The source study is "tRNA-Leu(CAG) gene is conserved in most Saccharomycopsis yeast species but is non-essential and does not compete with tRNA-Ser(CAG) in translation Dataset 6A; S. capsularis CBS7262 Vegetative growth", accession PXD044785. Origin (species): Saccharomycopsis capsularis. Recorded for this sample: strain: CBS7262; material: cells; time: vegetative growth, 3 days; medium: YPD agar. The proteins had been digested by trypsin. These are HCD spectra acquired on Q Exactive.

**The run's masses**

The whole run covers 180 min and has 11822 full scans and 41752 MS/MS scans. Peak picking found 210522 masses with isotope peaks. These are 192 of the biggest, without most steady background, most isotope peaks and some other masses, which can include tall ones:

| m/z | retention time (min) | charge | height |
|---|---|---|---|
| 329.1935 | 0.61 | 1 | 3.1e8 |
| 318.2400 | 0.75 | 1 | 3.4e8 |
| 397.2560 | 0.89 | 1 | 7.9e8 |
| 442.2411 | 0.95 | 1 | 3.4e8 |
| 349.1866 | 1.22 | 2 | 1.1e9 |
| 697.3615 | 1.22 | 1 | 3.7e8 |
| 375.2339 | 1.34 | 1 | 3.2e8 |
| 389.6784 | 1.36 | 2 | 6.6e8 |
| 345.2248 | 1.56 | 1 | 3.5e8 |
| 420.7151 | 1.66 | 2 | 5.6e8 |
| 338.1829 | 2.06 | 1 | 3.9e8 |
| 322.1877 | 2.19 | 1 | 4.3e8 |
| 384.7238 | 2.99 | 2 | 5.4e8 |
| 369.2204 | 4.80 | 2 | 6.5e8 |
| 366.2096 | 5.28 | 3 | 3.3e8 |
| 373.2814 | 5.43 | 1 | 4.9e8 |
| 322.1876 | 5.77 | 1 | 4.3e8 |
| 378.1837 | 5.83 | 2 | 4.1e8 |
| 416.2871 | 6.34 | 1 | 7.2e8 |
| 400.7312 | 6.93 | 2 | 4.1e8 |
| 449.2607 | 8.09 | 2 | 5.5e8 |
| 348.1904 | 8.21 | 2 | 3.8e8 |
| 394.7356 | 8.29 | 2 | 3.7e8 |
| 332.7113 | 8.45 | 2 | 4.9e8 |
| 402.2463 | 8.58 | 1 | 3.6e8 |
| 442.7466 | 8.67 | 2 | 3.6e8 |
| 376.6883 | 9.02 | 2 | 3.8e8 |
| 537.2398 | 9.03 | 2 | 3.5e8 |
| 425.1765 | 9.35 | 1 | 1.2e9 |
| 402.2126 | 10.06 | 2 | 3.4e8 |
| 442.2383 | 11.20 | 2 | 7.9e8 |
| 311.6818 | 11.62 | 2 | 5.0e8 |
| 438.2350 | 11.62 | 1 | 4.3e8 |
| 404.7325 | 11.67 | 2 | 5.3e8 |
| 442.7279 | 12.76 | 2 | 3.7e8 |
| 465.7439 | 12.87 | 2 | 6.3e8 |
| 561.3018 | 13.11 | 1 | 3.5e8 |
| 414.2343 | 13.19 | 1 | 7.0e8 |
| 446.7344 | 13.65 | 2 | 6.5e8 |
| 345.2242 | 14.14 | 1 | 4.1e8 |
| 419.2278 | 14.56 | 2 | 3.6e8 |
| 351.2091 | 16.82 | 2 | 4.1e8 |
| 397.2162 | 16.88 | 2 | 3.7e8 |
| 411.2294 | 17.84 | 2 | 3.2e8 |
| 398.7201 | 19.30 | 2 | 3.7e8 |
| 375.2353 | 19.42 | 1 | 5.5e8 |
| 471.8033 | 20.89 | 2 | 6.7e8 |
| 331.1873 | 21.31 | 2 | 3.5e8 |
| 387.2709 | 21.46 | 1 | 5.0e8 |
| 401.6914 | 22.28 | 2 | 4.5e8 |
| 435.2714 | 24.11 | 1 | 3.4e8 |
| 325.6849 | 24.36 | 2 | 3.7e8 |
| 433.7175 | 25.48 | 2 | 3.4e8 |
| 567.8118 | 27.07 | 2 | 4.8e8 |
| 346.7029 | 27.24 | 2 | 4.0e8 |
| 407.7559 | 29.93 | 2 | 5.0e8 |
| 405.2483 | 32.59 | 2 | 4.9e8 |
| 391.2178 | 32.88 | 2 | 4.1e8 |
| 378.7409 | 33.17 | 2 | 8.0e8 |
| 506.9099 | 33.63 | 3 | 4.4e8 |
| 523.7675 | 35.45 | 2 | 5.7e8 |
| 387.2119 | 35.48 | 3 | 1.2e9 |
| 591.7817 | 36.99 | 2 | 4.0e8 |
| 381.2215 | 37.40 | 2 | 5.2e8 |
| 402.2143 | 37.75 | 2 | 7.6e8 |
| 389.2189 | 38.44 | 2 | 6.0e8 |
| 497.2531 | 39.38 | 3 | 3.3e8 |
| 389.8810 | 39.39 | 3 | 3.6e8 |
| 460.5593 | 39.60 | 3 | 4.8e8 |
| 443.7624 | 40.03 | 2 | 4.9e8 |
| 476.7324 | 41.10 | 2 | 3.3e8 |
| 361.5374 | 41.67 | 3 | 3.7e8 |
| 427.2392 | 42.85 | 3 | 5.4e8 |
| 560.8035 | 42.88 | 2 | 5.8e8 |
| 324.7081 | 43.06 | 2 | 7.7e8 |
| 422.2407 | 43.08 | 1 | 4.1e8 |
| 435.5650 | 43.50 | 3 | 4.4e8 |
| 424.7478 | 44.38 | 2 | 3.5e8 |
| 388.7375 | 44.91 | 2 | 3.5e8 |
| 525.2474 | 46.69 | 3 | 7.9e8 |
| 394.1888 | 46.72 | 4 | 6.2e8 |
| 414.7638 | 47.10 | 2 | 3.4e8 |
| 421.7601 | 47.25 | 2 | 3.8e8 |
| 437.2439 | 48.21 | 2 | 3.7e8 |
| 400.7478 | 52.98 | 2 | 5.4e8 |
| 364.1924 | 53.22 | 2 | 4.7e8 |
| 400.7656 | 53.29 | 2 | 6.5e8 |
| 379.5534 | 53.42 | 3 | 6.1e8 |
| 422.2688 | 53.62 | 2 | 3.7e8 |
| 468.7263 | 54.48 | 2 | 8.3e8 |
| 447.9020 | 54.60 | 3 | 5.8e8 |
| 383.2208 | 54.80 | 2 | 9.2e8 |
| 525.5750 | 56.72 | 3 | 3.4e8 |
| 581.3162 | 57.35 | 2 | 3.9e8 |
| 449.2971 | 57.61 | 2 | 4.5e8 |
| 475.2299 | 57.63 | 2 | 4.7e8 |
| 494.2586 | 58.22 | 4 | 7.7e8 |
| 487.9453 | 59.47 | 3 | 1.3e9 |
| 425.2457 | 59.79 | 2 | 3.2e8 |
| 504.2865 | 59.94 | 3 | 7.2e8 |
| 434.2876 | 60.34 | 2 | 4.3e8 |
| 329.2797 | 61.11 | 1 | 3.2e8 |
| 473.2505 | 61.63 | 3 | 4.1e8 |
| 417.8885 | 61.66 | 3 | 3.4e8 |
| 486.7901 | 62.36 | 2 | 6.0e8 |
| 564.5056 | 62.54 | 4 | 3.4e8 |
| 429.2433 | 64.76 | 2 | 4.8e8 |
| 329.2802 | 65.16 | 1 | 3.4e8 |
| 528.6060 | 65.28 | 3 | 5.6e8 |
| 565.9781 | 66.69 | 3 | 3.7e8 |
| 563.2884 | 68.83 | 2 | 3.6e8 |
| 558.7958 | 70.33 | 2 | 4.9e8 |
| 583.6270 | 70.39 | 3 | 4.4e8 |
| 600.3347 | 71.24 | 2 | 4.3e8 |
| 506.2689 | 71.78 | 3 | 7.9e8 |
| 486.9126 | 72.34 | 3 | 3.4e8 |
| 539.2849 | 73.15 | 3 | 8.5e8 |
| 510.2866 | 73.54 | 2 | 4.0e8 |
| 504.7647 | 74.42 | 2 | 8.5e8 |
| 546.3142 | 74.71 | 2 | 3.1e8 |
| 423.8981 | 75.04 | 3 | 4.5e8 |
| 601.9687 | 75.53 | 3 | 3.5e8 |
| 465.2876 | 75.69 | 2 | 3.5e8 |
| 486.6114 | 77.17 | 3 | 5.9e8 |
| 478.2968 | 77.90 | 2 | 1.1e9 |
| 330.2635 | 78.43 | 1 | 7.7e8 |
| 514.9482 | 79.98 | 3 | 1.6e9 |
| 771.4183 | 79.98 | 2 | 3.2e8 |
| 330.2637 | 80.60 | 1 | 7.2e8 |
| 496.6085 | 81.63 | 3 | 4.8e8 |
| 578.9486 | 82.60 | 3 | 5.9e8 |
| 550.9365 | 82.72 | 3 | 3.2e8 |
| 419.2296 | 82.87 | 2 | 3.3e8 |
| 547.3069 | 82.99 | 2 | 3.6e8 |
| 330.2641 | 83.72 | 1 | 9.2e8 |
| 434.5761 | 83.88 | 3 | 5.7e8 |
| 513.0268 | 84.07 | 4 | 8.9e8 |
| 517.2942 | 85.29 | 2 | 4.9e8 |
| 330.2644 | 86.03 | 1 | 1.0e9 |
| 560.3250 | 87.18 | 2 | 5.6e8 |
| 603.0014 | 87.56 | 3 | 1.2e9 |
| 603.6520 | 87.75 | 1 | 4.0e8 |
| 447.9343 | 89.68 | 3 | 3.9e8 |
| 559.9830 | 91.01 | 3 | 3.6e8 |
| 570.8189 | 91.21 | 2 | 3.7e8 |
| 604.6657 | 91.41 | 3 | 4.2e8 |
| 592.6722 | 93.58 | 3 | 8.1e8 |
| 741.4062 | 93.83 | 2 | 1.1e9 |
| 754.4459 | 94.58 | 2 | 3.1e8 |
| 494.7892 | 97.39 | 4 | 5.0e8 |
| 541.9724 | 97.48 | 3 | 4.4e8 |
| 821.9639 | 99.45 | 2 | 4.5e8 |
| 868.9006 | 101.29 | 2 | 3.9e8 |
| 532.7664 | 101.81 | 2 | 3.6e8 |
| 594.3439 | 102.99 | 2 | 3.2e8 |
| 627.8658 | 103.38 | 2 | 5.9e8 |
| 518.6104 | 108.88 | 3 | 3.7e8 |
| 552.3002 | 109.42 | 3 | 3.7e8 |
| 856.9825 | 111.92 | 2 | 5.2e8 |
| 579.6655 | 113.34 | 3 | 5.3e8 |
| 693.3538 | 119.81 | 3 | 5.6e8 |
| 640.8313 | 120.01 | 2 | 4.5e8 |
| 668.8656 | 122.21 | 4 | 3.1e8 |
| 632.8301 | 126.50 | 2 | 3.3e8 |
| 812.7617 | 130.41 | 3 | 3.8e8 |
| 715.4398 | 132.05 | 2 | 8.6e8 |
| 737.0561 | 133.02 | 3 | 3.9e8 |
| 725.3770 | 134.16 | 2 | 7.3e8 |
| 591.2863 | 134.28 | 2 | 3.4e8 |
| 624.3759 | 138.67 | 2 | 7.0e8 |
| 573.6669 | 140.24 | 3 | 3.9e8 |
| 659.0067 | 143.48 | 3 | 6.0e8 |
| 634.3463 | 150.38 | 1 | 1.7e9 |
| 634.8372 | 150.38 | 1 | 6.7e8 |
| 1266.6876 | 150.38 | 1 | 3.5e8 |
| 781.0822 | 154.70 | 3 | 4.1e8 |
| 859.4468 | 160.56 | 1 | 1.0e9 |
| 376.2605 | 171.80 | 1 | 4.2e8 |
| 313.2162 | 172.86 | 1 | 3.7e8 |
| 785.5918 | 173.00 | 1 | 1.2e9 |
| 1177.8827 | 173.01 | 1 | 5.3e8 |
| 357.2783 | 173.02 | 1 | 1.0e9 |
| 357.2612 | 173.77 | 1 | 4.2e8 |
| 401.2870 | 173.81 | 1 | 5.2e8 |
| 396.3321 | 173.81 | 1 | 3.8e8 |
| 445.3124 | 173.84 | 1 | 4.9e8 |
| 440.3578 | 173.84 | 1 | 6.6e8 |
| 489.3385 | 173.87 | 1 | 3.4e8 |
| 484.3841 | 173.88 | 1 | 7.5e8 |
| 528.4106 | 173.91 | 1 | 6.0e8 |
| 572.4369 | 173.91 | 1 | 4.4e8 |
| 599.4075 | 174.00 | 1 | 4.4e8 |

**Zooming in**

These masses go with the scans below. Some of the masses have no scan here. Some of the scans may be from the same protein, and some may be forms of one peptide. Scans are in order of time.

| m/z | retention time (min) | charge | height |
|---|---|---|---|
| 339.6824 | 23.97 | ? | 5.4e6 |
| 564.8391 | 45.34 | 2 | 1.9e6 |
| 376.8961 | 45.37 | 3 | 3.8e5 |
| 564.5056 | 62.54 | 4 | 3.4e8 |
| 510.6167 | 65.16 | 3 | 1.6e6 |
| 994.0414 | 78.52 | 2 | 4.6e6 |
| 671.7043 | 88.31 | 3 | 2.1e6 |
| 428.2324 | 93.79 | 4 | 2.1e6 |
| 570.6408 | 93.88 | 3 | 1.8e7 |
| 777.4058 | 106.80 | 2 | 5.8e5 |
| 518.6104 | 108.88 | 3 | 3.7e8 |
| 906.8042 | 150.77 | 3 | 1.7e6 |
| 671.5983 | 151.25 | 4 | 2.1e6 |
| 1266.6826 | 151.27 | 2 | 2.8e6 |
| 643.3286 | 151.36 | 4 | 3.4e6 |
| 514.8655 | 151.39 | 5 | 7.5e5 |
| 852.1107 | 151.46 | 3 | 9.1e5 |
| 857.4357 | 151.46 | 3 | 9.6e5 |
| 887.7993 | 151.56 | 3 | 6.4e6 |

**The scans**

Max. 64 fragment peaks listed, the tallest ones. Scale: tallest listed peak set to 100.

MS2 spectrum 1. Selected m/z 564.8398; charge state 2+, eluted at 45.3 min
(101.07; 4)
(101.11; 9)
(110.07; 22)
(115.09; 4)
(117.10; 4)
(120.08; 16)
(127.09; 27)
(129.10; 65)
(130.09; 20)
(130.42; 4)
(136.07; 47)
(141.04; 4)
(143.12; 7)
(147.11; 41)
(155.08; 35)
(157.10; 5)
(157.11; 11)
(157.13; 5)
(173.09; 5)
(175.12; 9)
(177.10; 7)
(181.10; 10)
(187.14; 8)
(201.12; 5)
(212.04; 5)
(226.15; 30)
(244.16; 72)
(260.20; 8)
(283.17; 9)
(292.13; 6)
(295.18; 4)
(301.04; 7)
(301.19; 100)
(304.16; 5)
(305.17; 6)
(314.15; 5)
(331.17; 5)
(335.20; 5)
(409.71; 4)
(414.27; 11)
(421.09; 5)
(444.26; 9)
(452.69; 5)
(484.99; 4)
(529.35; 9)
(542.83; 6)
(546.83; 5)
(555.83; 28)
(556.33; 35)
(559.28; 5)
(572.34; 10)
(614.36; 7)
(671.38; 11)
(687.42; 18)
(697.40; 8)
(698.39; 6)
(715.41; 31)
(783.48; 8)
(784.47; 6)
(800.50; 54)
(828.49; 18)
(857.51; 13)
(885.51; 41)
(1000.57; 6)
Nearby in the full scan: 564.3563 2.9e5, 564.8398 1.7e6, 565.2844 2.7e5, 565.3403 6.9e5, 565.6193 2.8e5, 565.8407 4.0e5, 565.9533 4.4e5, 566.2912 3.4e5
Ion assignments: imm K (101.11) | internal-GP-CO (127.09) | y1-H2O (129.10) | y1-NH3 (130.09) | y1 (147.11) | internal-GP (155.08) | internal-SI (201.12) | y2-H2O (226.15) | y2 (244.16) | y3-H2O (283.17) | y3 (301.19) | b3-NH3 (314.15) | b3 (331.17) | y4 (414.27) | b4 (444.26) | precursor-H2O^2 (555.83) | precursor-NH3^2 (556.33) | y6 (572.34) | b6 (614.36) | b7-H2O (697.40) | b7 (715.41) | a8 (800.50) | b8 (828.49) | a9 (857.51) | b9 (885.51)
Possible peptides: {"RSSIIGTIGPK": 0.99}

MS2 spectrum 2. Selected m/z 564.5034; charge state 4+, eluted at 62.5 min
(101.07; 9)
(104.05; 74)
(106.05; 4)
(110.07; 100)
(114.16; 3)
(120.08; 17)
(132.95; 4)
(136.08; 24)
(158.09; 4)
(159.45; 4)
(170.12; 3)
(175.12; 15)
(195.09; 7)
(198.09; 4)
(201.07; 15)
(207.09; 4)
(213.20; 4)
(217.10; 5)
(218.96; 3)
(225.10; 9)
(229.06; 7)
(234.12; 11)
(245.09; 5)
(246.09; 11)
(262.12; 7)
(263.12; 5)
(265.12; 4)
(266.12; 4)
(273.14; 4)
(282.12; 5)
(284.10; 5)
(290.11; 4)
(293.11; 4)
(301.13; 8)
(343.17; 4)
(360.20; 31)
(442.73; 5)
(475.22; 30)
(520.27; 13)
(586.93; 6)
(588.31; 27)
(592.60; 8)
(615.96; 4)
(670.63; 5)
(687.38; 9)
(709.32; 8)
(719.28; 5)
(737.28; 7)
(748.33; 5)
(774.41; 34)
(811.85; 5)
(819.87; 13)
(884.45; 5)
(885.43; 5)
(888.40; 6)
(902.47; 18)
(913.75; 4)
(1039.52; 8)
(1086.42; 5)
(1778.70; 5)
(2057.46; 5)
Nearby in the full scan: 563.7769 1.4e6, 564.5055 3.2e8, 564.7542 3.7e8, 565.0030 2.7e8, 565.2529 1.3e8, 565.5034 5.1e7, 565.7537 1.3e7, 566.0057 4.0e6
Ion assignments: nothing assigned
Possible peptides: unassigned

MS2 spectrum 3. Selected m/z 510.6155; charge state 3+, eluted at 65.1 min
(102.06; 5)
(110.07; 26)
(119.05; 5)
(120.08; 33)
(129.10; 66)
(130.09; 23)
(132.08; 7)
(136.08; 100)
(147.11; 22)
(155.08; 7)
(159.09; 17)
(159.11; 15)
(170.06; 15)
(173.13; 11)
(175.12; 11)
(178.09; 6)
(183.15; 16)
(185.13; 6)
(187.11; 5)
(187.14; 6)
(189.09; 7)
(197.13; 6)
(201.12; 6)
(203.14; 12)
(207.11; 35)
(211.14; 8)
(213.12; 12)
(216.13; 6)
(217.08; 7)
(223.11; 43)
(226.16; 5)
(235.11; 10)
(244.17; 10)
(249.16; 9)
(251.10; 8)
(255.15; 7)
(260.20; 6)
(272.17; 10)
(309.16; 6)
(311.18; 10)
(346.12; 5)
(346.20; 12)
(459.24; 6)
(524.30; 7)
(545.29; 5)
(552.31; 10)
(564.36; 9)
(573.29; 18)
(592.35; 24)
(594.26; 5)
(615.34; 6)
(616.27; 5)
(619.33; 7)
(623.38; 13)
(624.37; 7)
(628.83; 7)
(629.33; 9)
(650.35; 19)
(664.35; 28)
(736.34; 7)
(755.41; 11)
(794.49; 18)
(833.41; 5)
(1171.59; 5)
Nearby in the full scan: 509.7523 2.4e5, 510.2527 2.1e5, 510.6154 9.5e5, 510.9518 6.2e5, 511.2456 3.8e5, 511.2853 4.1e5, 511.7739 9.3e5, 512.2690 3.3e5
Ion assignments: imm E (102.06) | imm Y (136.08) | y2-H2O (185.13) | y2 (203.14) | b2 (216.13) | internal-PGR (311.18) | internal-SEE (346.12) | a5 (545.29) | b5 (573.29) | internal-PGRPLA (592.35) | y6-NH3 (623.38) | b11^2 (628.83) | b11^2+i (629.33) | b12^2 (664.35) | b6 (736.34) | y8 (794.49) | b7 (833.41)
Possible peptides: {"KSEEVYPGRPLAIA": 0.80}

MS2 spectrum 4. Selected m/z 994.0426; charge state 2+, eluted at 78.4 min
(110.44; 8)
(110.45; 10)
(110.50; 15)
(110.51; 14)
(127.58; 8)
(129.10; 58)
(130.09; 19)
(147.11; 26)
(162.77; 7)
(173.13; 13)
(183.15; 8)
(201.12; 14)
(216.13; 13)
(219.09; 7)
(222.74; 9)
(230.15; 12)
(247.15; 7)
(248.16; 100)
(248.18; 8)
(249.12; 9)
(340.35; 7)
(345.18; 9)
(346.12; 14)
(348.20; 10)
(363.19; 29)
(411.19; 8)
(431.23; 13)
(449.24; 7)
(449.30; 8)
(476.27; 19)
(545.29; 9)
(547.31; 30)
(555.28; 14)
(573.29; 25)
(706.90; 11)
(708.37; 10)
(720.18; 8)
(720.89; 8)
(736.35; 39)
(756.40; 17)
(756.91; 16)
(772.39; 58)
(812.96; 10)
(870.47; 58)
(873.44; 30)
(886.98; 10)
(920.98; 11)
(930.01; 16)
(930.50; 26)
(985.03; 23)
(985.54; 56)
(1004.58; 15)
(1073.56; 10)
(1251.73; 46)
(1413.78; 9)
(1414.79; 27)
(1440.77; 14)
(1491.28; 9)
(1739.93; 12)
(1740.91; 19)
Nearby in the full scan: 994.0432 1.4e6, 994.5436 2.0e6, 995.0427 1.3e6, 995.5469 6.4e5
Ion assignments: y1-H2O (129.10) | y1-NH3 (130.09) | y1 (147.11) | b2 (216.13) | y2-H2O (230.15) | y2 (248.16) | b3 (345.18) | internal-SEE (346.12) | y3 (363.19) | y4 (476.27) | a5 (545.29) | y5 (547.31) | b5-H2O (555.28) | b5 (573.29) | b13^2 (720.89) | b6 (736.35) | b14^2 (756.40) | b15^2 (812.96) | b16^2 (870.47) | b17^2 (920.98) | y17^2 (930.01) | y17^2+i (930.50) | precursor-H2O^2 (985.03) | precursor-NH3^2 (985.54) | y12 (1251.73) | y13 (1414.79) | b13 (1440.77) | b16 (1739.93)
Possible peptides: {"KSEEVYPGRPLAIALDTK": 0.99}

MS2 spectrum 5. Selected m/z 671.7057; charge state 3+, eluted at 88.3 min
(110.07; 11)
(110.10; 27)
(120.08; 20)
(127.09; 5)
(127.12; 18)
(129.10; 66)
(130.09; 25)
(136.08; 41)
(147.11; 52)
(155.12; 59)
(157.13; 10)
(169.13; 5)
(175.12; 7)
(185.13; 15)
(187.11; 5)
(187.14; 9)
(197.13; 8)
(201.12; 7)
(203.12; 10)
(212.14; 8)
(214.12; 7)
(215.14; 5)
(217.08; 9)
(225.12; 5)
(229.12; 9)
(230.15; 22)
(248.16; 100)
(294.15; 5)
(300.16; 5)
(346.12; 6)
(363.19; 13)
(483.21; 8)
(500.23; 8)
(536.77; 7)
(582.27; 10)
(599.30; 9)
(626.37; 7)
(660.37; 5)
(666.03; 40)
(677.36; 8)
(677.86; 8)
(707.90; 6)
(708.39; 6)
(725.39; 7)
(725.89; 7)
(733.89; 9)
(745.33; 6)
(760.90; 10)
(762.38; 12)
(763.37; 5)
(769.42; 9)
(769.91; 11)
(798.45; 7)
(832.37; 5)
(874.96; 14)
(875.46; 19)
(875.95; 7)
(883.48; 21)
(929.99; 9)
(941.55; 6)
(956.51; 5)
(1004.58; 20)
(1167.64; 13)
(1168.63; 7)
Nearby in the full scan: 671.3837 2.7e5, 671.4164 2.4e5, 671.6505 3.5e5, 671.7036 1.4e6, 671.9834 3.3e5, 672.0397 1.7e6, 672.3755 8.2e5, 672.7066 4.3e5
Against scan 4, the neutral mass is about 26.02 Da heavier. The peaks in common include scan 4's y1, y2, y3 and y17^2. Moved by the same mass, divided by the ion's charge: scan 4's b5 to 599.30, b6 to 762.38, b13^2 to 733.89, b14^2 to 769.42, b16^2 to 883.48.
Ion assignments: a1 (127.12) | y1-H2O (129.10) | y1-NH3 (130.09) | imm Y (136.08) | y1 (147.11) | b1 (155.12) | internal-LA-CO (157.13) | internal-LA (185.13) | internal-EV-CO (201.12) | internal-SE (217.08) | b2-NH3 (225.12) | internal-EV (229.12) | y2-H2O (230.15) | y2 (248.16) | b5^2 (300.16) | internal-SEE (346.12) | y3 (363.19) | b4-NH3 (483.21) | b4 (500.23) | b9^2 (536.77) | b5-NH3 (582.27) | b5 (599.30) | y12^2 (626.37) | precursor-NH3^3 (666.03) | b12^2 (677.36) | b12^2+i (677.86) | y13^2 (707.90) | y13^2+i (708.39) | b13-NH3^2 (725.39) | b13-NH3^2+i (725.89) | b13^2 (733.89) | b6-NH3 (745.33) | b14-NH3^2 (760.90) | b6 (762.38) | b14^2 (769.42) | b14^2+i (769.91) | b16-NH3^2 (874.96) | b16-NH3^2+i (875.46) | b16^2 (883.48) | y17^2 (929.99) | y9 (941.55)
Possible peptides: {"(+26.02)-KSEEVYPGRPLAIALDTK": 0.90}

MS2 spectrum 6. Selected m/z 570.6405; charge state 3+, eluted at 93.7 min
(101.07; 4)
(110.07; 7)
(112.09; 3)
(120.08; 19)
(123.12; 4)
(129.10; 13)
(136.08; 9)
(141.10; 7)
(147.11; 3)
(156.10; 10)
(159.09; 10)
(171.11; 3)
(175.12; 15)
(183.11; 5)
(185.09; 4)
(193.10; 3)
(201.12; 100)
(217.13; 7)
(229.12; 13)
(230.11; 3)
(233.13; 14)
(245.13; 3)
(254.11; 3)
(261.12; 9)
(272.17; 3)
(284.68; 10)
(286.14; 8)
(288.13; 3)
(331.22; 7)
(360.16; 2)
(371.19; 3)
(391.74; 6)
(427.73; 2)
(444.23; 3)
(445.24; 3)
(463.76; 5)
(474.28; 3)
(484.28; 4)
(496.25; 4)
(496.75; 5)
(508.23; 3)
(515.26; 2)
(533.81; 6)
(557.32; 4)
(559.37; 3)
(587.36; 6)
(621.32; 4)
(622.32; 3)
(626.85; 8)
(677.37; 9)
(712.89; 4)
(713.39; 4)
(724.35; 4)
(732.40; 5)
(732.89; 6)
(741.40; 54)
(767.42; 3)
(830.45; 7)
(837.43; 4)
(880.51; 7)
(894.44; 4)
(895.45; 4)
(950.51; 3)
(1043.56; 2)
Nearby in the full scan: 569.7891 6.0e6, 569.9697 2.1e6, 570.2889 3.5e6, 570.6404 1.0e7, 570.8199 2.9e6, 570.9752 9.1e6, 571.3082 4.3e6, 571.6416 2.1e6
Ion assignments: nothing assigned
Possible peptides: no reliable match

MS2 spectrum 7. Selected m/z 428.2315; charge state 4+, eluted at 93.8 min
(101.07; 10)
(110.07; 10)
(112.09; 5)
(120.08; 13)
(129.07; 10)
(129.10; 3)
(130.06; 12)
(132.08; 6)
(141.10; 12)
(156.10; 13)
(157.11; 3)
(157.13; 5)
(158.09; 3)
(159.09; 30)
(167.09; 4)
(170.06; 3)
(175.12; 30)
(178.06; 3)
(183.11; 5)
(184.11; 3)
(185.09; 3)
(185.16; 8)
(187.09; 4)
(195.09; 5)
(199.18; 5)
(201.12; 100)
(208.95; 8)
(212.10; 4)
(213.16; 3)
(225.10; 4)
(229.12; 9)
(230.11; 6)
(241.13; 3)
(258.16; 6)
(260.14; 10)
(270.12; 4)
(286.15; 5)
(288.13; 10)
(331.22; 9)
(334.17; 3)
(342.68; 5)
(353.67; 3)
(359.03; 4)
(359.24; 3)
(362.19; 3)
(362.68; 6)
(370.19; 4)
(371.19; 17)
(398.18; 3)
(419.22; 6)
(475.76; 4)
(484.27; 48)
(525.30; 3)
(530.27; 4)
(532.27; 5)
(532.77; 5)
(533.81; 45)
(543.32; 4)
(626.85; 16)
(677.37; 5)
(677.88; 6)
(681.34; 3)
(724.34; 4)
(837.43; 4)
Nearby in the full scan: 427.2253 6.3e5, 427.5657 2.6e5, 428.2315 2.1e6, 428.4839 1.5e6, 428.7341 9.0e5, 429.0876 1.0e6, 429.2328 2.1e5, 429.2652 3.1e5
Ion assignments: nothing assigned
Possible peptides: unidentified

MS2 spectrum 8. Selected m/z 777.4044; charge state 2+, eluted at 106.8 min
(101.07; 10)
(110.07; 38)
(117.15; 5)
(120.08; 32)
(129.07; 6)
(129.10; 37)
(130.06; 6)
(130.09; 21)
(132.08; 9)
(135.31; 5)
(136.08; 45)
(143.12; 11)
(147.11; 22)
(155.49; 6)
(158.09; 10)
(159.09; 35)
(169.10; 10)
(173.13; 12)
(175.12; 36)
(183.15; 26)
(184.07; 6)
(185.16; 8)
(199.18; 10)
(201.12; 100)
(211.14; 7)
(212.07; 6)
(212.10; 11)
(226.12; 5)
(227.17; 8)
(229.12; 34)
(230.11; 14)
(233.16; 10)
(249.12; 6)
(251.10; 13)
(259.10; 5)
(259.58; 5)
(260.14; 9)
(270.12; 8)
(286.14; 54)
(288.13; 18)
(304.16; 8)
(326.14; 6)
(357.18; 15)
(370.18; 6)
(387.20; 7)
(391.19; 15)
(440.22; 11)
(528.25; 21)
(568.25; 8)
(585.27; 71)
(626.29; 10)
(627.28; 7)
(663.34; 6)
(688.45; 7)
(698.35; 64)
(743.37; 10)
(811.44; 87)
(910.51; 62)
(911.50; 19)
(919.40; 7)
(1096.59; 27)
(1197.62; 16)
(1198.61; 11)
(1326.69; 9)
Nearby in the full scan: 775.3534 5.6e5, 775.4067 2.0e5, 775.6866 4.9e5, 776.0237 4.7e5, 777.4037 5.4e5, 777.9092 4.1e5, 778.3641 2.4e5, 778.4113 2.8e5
Ion assignments: nothing assigned
Possible peptides: no reliable match

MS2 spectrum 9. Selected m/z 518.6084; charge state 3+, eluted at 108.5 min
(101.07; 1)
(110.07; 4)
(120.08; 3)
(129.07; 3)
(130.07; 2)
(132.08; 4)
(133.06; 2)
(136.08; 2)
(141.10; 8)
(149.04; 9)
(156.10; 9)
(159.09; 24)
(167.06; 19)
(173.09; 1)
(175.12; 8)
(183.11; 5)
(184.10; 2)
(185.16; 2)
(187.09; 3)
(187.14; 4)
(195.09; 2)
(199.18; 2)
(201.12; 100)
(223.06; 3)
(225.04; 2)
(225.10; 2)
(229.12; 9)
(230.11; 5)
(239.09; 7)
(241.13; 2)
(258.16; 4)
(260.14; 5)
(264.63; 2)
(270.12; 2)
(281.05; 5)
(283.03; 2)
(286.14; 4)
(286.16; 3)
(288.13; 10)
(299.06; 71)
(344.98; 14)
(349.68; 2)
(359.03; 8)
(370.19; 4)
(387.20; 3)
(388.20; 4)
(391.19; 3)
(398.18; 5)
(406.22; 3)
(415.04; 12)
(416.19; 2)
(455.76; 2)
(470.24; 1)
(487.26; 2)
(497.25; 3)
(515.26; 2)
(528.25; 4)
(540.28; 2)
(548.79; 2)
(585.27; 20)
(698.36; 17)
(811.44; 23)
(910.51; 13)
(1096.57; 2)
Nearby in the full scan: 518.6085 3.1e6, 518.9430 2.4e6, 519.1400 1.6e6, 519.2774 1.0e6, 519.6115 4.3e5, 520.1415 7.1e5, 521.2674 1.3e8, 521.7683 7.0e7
Ion assignments: nothing assigned
Possible peptides: not identified

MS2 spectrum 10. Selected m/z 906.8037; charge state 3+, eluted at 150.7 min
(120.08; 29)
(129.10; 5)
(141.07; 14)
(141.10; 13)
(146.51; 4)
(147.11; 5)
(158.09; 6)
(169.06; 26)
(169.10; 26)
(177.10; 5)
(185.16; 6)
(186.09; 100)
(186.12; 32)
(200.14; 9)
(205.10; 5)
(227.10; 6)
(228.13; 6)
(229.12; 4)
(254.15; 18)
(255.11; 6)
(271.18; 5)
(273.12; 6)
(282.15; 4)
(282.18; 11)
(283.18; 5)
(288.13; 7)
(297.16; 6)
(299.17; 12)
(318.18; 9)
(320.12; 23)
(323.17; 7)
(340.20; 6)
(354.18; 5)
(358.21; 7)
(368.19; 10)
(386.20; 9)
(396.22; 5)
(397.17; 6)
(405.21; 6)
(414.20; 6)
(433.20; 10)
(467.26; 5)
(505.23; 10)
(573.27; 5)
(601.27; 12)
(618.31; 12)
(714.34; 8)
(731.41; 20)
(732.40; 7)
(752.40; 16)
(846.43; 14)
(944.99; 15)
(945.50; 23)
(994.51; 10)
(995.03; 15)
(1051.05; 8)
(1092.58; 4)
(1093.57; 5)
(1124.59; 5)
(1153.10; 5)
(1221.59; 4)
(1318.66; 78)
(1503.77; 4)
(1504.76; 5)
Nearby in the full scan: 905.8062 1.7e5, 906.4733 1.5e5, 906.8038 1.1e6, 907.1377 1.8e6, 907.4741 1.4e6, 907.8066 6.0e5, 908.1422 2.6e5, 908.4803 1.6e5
Ion assignments: imm F (120.08) | a2 (158.09) | b2-NH3 (169.06) | internal-GF-CO (177.10) | b2 (186.09) | internal-NI-CO (200.14) | internal-GF (205.10) | internal-PE (227.10) | internal-NI (228.13) | internal-ID (229.12) | a3 (271.18) | internal-GGAS (273.12) | b3-NH3 (282.15) | b3 (299.17) | internal-GFL (318.18) | internal-DGF (320.12) | a4 (386.20) | b4-NH3 (397.17) | b4 (414.20) | internal-IDGF (433.20) | y4 (505.23) | b6-NH3 (601.27) | b7-NH3 (714.34) | y6 (731.41) | y12^2 (752.40) | y7 (846.43) | y17^2 (944.99) | y8 (945.50) | b19^2 (994.51) | b20^2 (1051.05) | y9 (1092.58) | y20^2 (1124.59) | y21^2 (1153.10) | y11 (1318.66) | y12 (1503.77)
Possible peptides: {"ANIDGFLVGGASLK(+57.02)PEFVDIINSRE": 0.90}

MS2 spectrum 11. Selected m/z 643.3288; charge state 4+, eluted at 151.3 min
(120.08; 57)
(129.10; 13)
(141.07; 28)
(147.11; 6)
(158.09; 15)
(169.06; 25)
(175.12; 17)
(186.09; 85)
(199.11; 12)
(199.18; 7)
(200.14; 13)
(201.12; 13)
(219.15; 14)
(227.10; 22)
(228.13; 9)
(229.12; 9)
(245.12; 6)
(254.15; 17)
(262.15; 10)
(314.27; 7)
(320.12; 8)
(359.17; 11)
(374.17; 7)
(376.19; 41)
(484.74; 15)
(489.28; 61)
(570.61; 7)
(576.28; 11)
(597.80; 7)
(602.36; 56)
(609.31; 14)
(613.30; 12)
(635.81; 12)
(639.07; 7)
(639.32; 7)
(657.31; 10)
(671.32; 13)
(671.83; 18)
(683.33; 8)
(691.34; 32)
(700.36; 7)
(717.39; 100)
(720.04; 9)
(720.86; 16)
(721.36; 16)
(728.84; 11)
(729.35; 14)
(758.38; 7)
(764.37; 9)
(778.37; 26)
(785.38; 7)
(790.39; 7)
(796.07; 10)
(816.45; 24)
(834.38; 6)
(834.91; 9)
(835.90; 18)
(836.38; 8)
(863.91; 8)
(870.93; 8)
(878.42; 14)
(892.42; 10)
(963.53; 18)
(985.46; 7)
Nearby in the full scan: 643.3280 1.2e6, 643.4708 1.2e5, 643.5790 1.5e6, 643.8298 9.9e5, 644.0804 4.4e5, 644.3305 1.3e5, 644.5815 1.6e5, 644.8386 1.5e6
Ion assignments: imm F (120.08) | a2 (158.09) | b2-NH3 (169.06) | y1 (175.12) | b2 (186.09) | internal-PE-CO (199.11) | internal-NI-CO (200.14) | internal-SL (201.12) | internal-PE (227.10) | internal-NI (228.13) | internal-DI (229.12) | y2-NH3 (245.12) | y2 (262.15) | y3-NH3 (359.17) | internal-PEF (374.17) | y3 (376.19) | y4 (489.28) | y5 (602.36) | precursor-NH3^4 (639.07) | precursor-NH3^4+i (639.32) | b14^2 (691.34) | y6-NH3 (700.36) | y6 (717.39) | y7 (816.45) | y8 (963.53)
Possible peptides: {"ANIDGFLVGGASLKPEFVDIINSR + a calcium ion in place of two protons (+37.947 Da) (site open)": 0.40}

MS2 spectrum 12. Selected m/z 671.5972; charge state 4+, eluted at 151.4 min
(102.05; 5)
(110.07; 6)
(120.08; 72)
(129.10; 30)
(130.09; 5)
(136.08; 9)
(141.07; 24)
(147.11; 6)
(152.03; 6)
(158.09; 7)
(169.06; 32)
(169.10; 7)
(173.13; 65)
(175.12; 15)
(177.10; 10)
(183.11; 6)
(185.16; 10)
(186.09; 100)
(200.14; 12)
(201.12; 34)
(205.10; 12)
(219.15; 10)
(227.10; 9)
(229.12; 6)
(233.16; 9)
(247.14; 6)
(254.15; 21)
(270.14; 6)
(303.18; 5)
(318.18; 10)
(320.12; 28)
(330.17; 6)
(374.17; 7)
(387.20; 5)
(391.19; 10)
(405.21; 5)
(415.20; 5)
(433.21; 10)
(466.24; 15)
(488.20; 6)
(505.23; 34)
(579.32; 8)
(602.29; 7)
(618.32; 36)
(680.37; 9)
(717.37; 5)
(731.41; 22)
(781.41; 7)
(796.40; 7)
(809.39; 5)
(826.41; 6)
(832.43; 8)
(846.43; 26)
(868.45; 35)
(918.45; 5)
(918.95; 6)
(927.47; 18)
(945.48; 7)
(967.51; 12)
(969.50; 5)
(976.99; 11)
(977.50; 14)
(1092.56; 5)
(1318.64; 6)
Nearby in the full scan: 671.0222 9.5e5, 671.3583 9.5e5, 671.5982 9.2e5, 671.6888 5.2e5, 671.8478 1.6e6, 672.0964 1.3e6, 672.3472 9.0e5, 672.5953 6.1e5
Ion assignments: imm E (102.05) | imm F (120.08) | a2 (158.09) | b2-NH3 (169.06) | internal-SL-CO (173.13) | internal-GF-CO (177.10) | internal-SL-H2O (183.11) | b2 (186.09) | internal-SL (201.12) | internal-GF (205.10) | internal-FV-CO (219.15) | internal-ID (229.12) | internal-FV (247.14) | internal-GFL (318.18) | internal-DGF (320.12) | y3-NH3 (374.17) | y3 (391.19) | y7-NH3^2 (415.20) | internal-IDGF (433.21) | y4-NH3 (488.20) | y4 (505.23) | y5 (618.32) | y6 (731.41) | b16^2 (796.40) | y14-NH3^2 (826.41) | y7 (846.43) | y17-H2O^2 (918.45) | y17-NH3^2 (918.95) | y17^2 (927.47) | y8 (945.48) | b19^2 (976.99) | b19^2+i (977.50) | y9 (1092.56)
Possible peptides: {"ANIDGFLVGGASLKPEFVDIINSRE with a sodium ion in place of a proton (+21.982 Da); the site is not settled": 0.40}

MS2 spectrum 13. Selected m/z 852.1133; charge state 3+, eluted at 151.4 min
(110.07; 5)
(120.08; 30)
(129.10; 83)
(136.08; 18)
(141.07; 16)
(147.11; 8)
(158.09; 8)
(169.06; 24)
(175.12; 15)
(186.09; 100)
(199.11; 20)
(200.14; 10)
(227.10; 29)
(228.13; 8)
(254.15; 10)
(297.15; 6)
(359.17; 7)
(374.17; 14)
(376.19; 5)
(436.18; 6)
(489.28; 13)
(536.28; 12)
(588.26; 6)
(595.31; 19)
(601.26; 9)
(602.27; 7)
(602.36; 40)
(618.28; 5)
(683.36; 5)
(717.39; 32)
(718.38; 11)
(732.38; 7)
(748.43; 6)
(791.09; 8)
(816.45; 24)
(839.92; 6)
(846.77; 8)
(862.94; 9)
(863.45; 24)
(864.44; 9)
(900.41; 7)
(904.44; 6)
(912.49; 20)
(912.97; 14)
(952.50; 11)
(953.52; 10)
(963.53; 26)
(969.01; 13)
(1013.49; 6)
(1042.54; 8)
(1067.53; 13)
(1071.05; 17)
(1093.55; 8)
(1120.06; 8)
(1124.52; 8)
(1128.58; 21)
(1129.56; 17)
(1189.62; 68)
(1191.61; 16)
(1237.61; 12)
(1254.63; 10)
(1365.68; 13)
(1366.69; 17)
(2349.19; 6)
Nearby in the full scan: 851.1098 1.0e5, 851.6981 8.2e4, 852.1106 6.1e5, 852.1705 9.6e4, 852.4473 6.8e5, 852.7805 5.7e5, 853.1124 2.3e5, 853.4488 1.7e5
Ion assignments: nothing assigned
Possible peptides: none found

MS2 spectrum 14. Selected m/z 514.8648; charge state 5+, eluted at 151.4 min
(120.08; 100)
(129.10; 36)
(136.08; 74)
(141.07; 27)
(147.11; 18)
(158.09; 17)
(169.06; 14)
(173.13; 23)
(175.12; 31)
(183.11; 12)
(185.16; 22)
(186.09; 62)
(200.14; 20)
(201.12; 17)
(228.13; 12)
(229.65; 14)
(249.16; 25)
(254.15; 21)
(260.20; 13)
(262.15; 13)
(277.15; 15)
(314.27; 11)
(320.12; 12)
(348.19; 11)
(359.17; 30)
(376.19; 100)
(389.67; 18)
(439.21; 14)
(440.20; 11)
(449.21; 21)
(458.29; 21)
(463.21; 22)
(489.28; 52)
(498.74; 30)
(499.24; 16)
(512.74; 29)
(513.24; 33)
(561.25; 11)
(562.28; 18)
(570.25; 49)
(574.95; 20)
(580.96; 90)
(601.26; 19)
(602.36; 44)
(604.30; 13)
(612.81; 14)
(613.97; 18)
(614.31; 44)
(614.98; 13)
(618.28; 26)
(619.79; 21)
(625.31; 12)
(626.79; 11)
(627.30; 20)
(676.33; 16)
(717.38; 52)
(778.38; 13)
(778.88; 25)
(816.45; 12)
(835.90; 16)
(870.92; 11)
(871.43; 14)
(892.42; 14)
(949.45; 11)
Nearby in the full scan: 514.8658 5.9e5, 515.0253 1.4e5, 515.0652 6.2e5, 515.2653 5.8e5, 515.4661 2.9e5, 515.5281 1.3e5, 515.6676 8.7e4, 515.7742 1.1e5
Ion assignments: imm F (120.08) | a2 (158.09) | b2-NH3 (169.06) | internal-SL-CO (173.13) | y1 (175.12) | internal-SL-H2O (183.11) | b2 (186.09) | internal-NI-CO (200.14) | internal-SL (201.12) | internal-NI (228.13) | y2 (262.15) | internal-DGF (320.12) | y3-NH3 (359.17) | y3 (376.19) | y4 (489.28) | y16^3 (580.96) | b6-NH3 (601.26) | y5 (602.36) | y17^3 (613.97) | b6 (618.28) | y6 (717.38) | y13^2 (778.38) | y7 (816.45) | y16^2 (870.92) | y16^2+i (871.43)
Possible peptides: {"ANIDGFLVGGASLKPEFVDIINSR with a calcium ion in place of two protons (+37.947 Da) (unlocalised)": 0.90}

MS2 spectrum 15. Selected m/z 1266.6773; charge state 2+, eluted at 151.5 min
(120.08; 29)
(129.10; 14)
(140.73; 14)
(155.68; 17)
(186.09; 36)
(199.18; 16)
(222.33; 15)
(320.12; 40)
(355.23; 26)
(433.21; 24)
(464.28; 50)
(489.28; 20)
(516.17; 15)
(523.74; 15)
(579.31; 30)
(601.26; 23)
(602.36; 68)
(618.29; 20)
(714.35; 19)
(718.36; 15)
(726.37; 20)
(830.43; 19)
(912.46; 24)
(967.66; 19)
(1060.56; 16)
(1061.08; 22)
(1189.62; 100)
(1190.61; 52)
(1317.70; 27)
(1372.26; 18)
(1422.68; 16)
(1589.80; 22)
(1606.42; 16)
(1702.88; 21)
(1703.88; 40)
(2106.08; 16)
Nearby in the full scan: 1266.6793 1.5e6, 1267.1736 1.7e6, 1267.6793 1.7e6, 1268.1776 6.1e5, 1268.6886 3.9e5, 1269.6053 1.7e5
Against scan 14, this peptide measures about 37.95 Da lighter. Shared peaks include that scan's b2, b6, y4 and y5.
Ion assignments: imm F (120.08) | b2 (186.09) | internal-DGF (320.12) | internal-IDGF (433.21) | y4 (489.28) | b6-NH3 (601.26) | y5 (602.36) | b6 (618.29) | b7-NH3 (714.35) | b8 (830.43) | y10 (1189.62) | y11 (1317.70)
Possible peptides: {"ANIDGFLVGGASLKPEFVDIINSR": 0.90}

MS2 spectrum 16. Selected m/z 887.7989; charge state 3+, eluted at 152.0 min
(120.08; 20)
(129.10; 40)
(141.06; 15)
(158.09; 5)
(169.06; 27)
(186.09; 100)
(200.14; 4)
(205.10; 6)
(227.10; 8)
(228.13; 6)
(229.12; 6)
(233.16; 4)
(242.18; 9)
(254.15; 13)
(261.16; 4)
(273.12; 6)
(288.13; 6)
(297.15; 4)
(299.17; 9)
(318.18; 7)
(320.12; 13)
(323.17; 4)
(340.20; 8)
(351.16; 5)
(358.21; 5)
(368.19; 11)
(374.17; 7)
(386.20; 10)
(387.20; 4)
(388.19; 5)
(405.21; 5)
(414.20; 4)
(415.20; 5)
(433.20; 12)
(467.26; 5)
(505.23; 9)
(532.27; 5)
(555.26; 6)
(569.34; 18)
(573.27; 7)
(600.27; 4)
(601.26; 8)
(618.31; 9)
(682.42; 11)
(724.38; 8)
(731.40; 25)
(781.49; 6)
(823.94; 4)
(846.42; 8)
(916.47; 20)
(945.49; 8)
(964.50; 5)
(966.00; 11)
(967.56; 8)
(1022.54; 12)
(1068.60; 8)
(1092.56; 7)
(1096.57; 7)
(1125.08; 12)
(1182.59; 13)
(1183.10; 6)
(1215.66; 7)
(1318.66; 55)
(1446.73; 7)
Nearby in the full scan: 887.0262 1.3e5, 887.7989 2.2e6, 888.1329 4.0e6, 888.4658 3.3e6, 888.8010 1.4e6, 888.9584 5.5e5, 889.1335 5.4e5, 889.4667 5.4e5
Compared with scan 10, the neutral mass is about 57.01 Da lighter. Shared peaks include that scan's b3, b4, y4, y6, y7, y8, y9 and y11. Moved by the same mass, divided by the ion's charge: scan 10's b19^2 to 966.00, b20^2 to 1022.54, y12 to 1446.73, y17^2 to 916.47.
Ion assignments: imm F (120.08) | a2 (158.09) | b2-NH3 (169.06) | b2 (186.09) | internal-NI-CO (200.14) | internal-GF (205.10) | internal-PE (227.10) | internal-NI (228.13) | internal-ID (229.12) | internal-FL-CO (233.16) | internal-LK (242.18) | internal-FL (261.16) | internal-GGAS (273.12) | b3 (299.17) | internal-GFL (318.18) | internal-DGF (320.12) | y3-NH3 (374.17) | a4 (386.20) | b4 (414.20) | y7-NH3^2 (415.20) | internal-IDGF (433.20) | y4 (505.23) | b6-H2O (600.27) | b6-NH3 (601.26) | y5 (618.31) | y6 (731.40) | y14^2 (823.94) | y7 (846.42) | y17^2 (916.47) | y8 (945.49) | b19^2 (966.00) | b20^2 (1022.54) | y9 (1092.56) | y11 (1318.66) | y12 (1446.73)
Possible peptides: {"ANIDGFLVGGASLKPEFVDIINSRE": 0.99}

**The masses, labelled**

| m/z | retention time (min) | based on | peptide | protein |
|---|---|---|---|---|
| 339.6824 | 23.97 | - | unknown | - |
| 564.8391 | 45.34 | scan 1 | RSSIIGTIGPK | Pyruvate kinase (A0AAV5QDD5) |
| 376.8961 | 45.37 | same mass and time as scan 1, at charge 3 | RSSIIGTIGPK | Pyruvate kinase (A0AAV5QDD5) |
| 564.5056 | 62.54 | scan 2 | unknown | - |
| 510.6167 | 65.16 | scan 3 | KSEEVYPGRPLAIA (uncertain) | Pyruvate kinase (A0AAV5QDD5), if the peptide is right |
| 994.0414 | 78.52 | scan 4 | KSEEVYPGRPLAIALDTK | Pyruvate kinase (A0AAV5QDD5) |
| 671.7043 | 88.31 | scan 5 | (+26.02)-KSEEVYPGRPLAIALDTK | Pyruvate kinase (A0AAV5QDD5) |
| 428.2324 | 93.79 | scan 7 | unknown | - |
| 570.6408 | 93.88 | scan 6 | unknown | - |
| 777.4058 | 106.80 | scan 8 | unknown | - |
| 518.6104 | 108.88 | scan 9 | unknown | - |
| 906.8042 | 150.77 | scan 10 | ANIDGFLVGGASLK(+57.02)PEFVDIINSRE | Triosephosphate isomerase (A0AAV5QHG6) |
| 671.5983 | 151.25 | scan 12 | ANIDGFLVGGASLKPEFVDIINSRE with a sodium ion in place of a proton (+21.982 Da) (unlocalised) (only a guess) | Triosephosphate isomerase (A0AAV5QHG6), if the peptide is right |
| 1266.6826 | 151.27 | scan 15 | ANIDGFLVGGASLKPEFVDIINSR | Triosephosphate isomerase (A0AAV5QHG6) |
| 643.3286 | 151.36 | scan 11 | ANIDGFLVGGASLKPEFVDIINSR plus a calcium ion in place of two protons (+37.947 Da), site not determined (only a guess) | Triosephosphate isomerase (A0AAV5QHG6), if the peptide is right |
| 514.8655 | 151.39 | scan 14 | ANIDGFLVGGASLKPEFVDIINSR with a calcium ion in place of two protons (+37.947 Da); the site is not settled | Triosephosphate isomerase (A0AAV5QHG6) |
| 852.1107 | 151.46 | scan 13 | unknown | - |
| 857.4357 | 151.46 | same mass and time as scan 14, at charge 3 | ANIDGFLVGGASLKPEFVDIINSR + a calcium ion in place of two protons (+37.947 Da) (site open) | Triosephosphate isomerase (A0AAV5QHG6) |
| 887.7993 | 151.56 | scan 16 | ANIDGFLVGGASLKPEFVDIINSRE | Triosephosphate isomerase (A0AAV5QHG6) |

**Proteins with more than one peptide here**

- Scans 1, 4 and 5: 2 peptides of Pyruvate kinase (DASC09_000290, A0AAV5QDD5, Saccharomycopsis crataegensis). These scans cover residues 25-35 and 74-91 of its 505 residues. Scan 3 may belong here too.
- Scans 10, 14, 15 and 16: 2 peptides of Triosephosphate isomerase (DASC09_015520, A0AAV5QHG6, Saccharomycopsis crataegensis). These scans cover residues 227-251 of its 251 residues. Scans 11 and 12 may belong here too.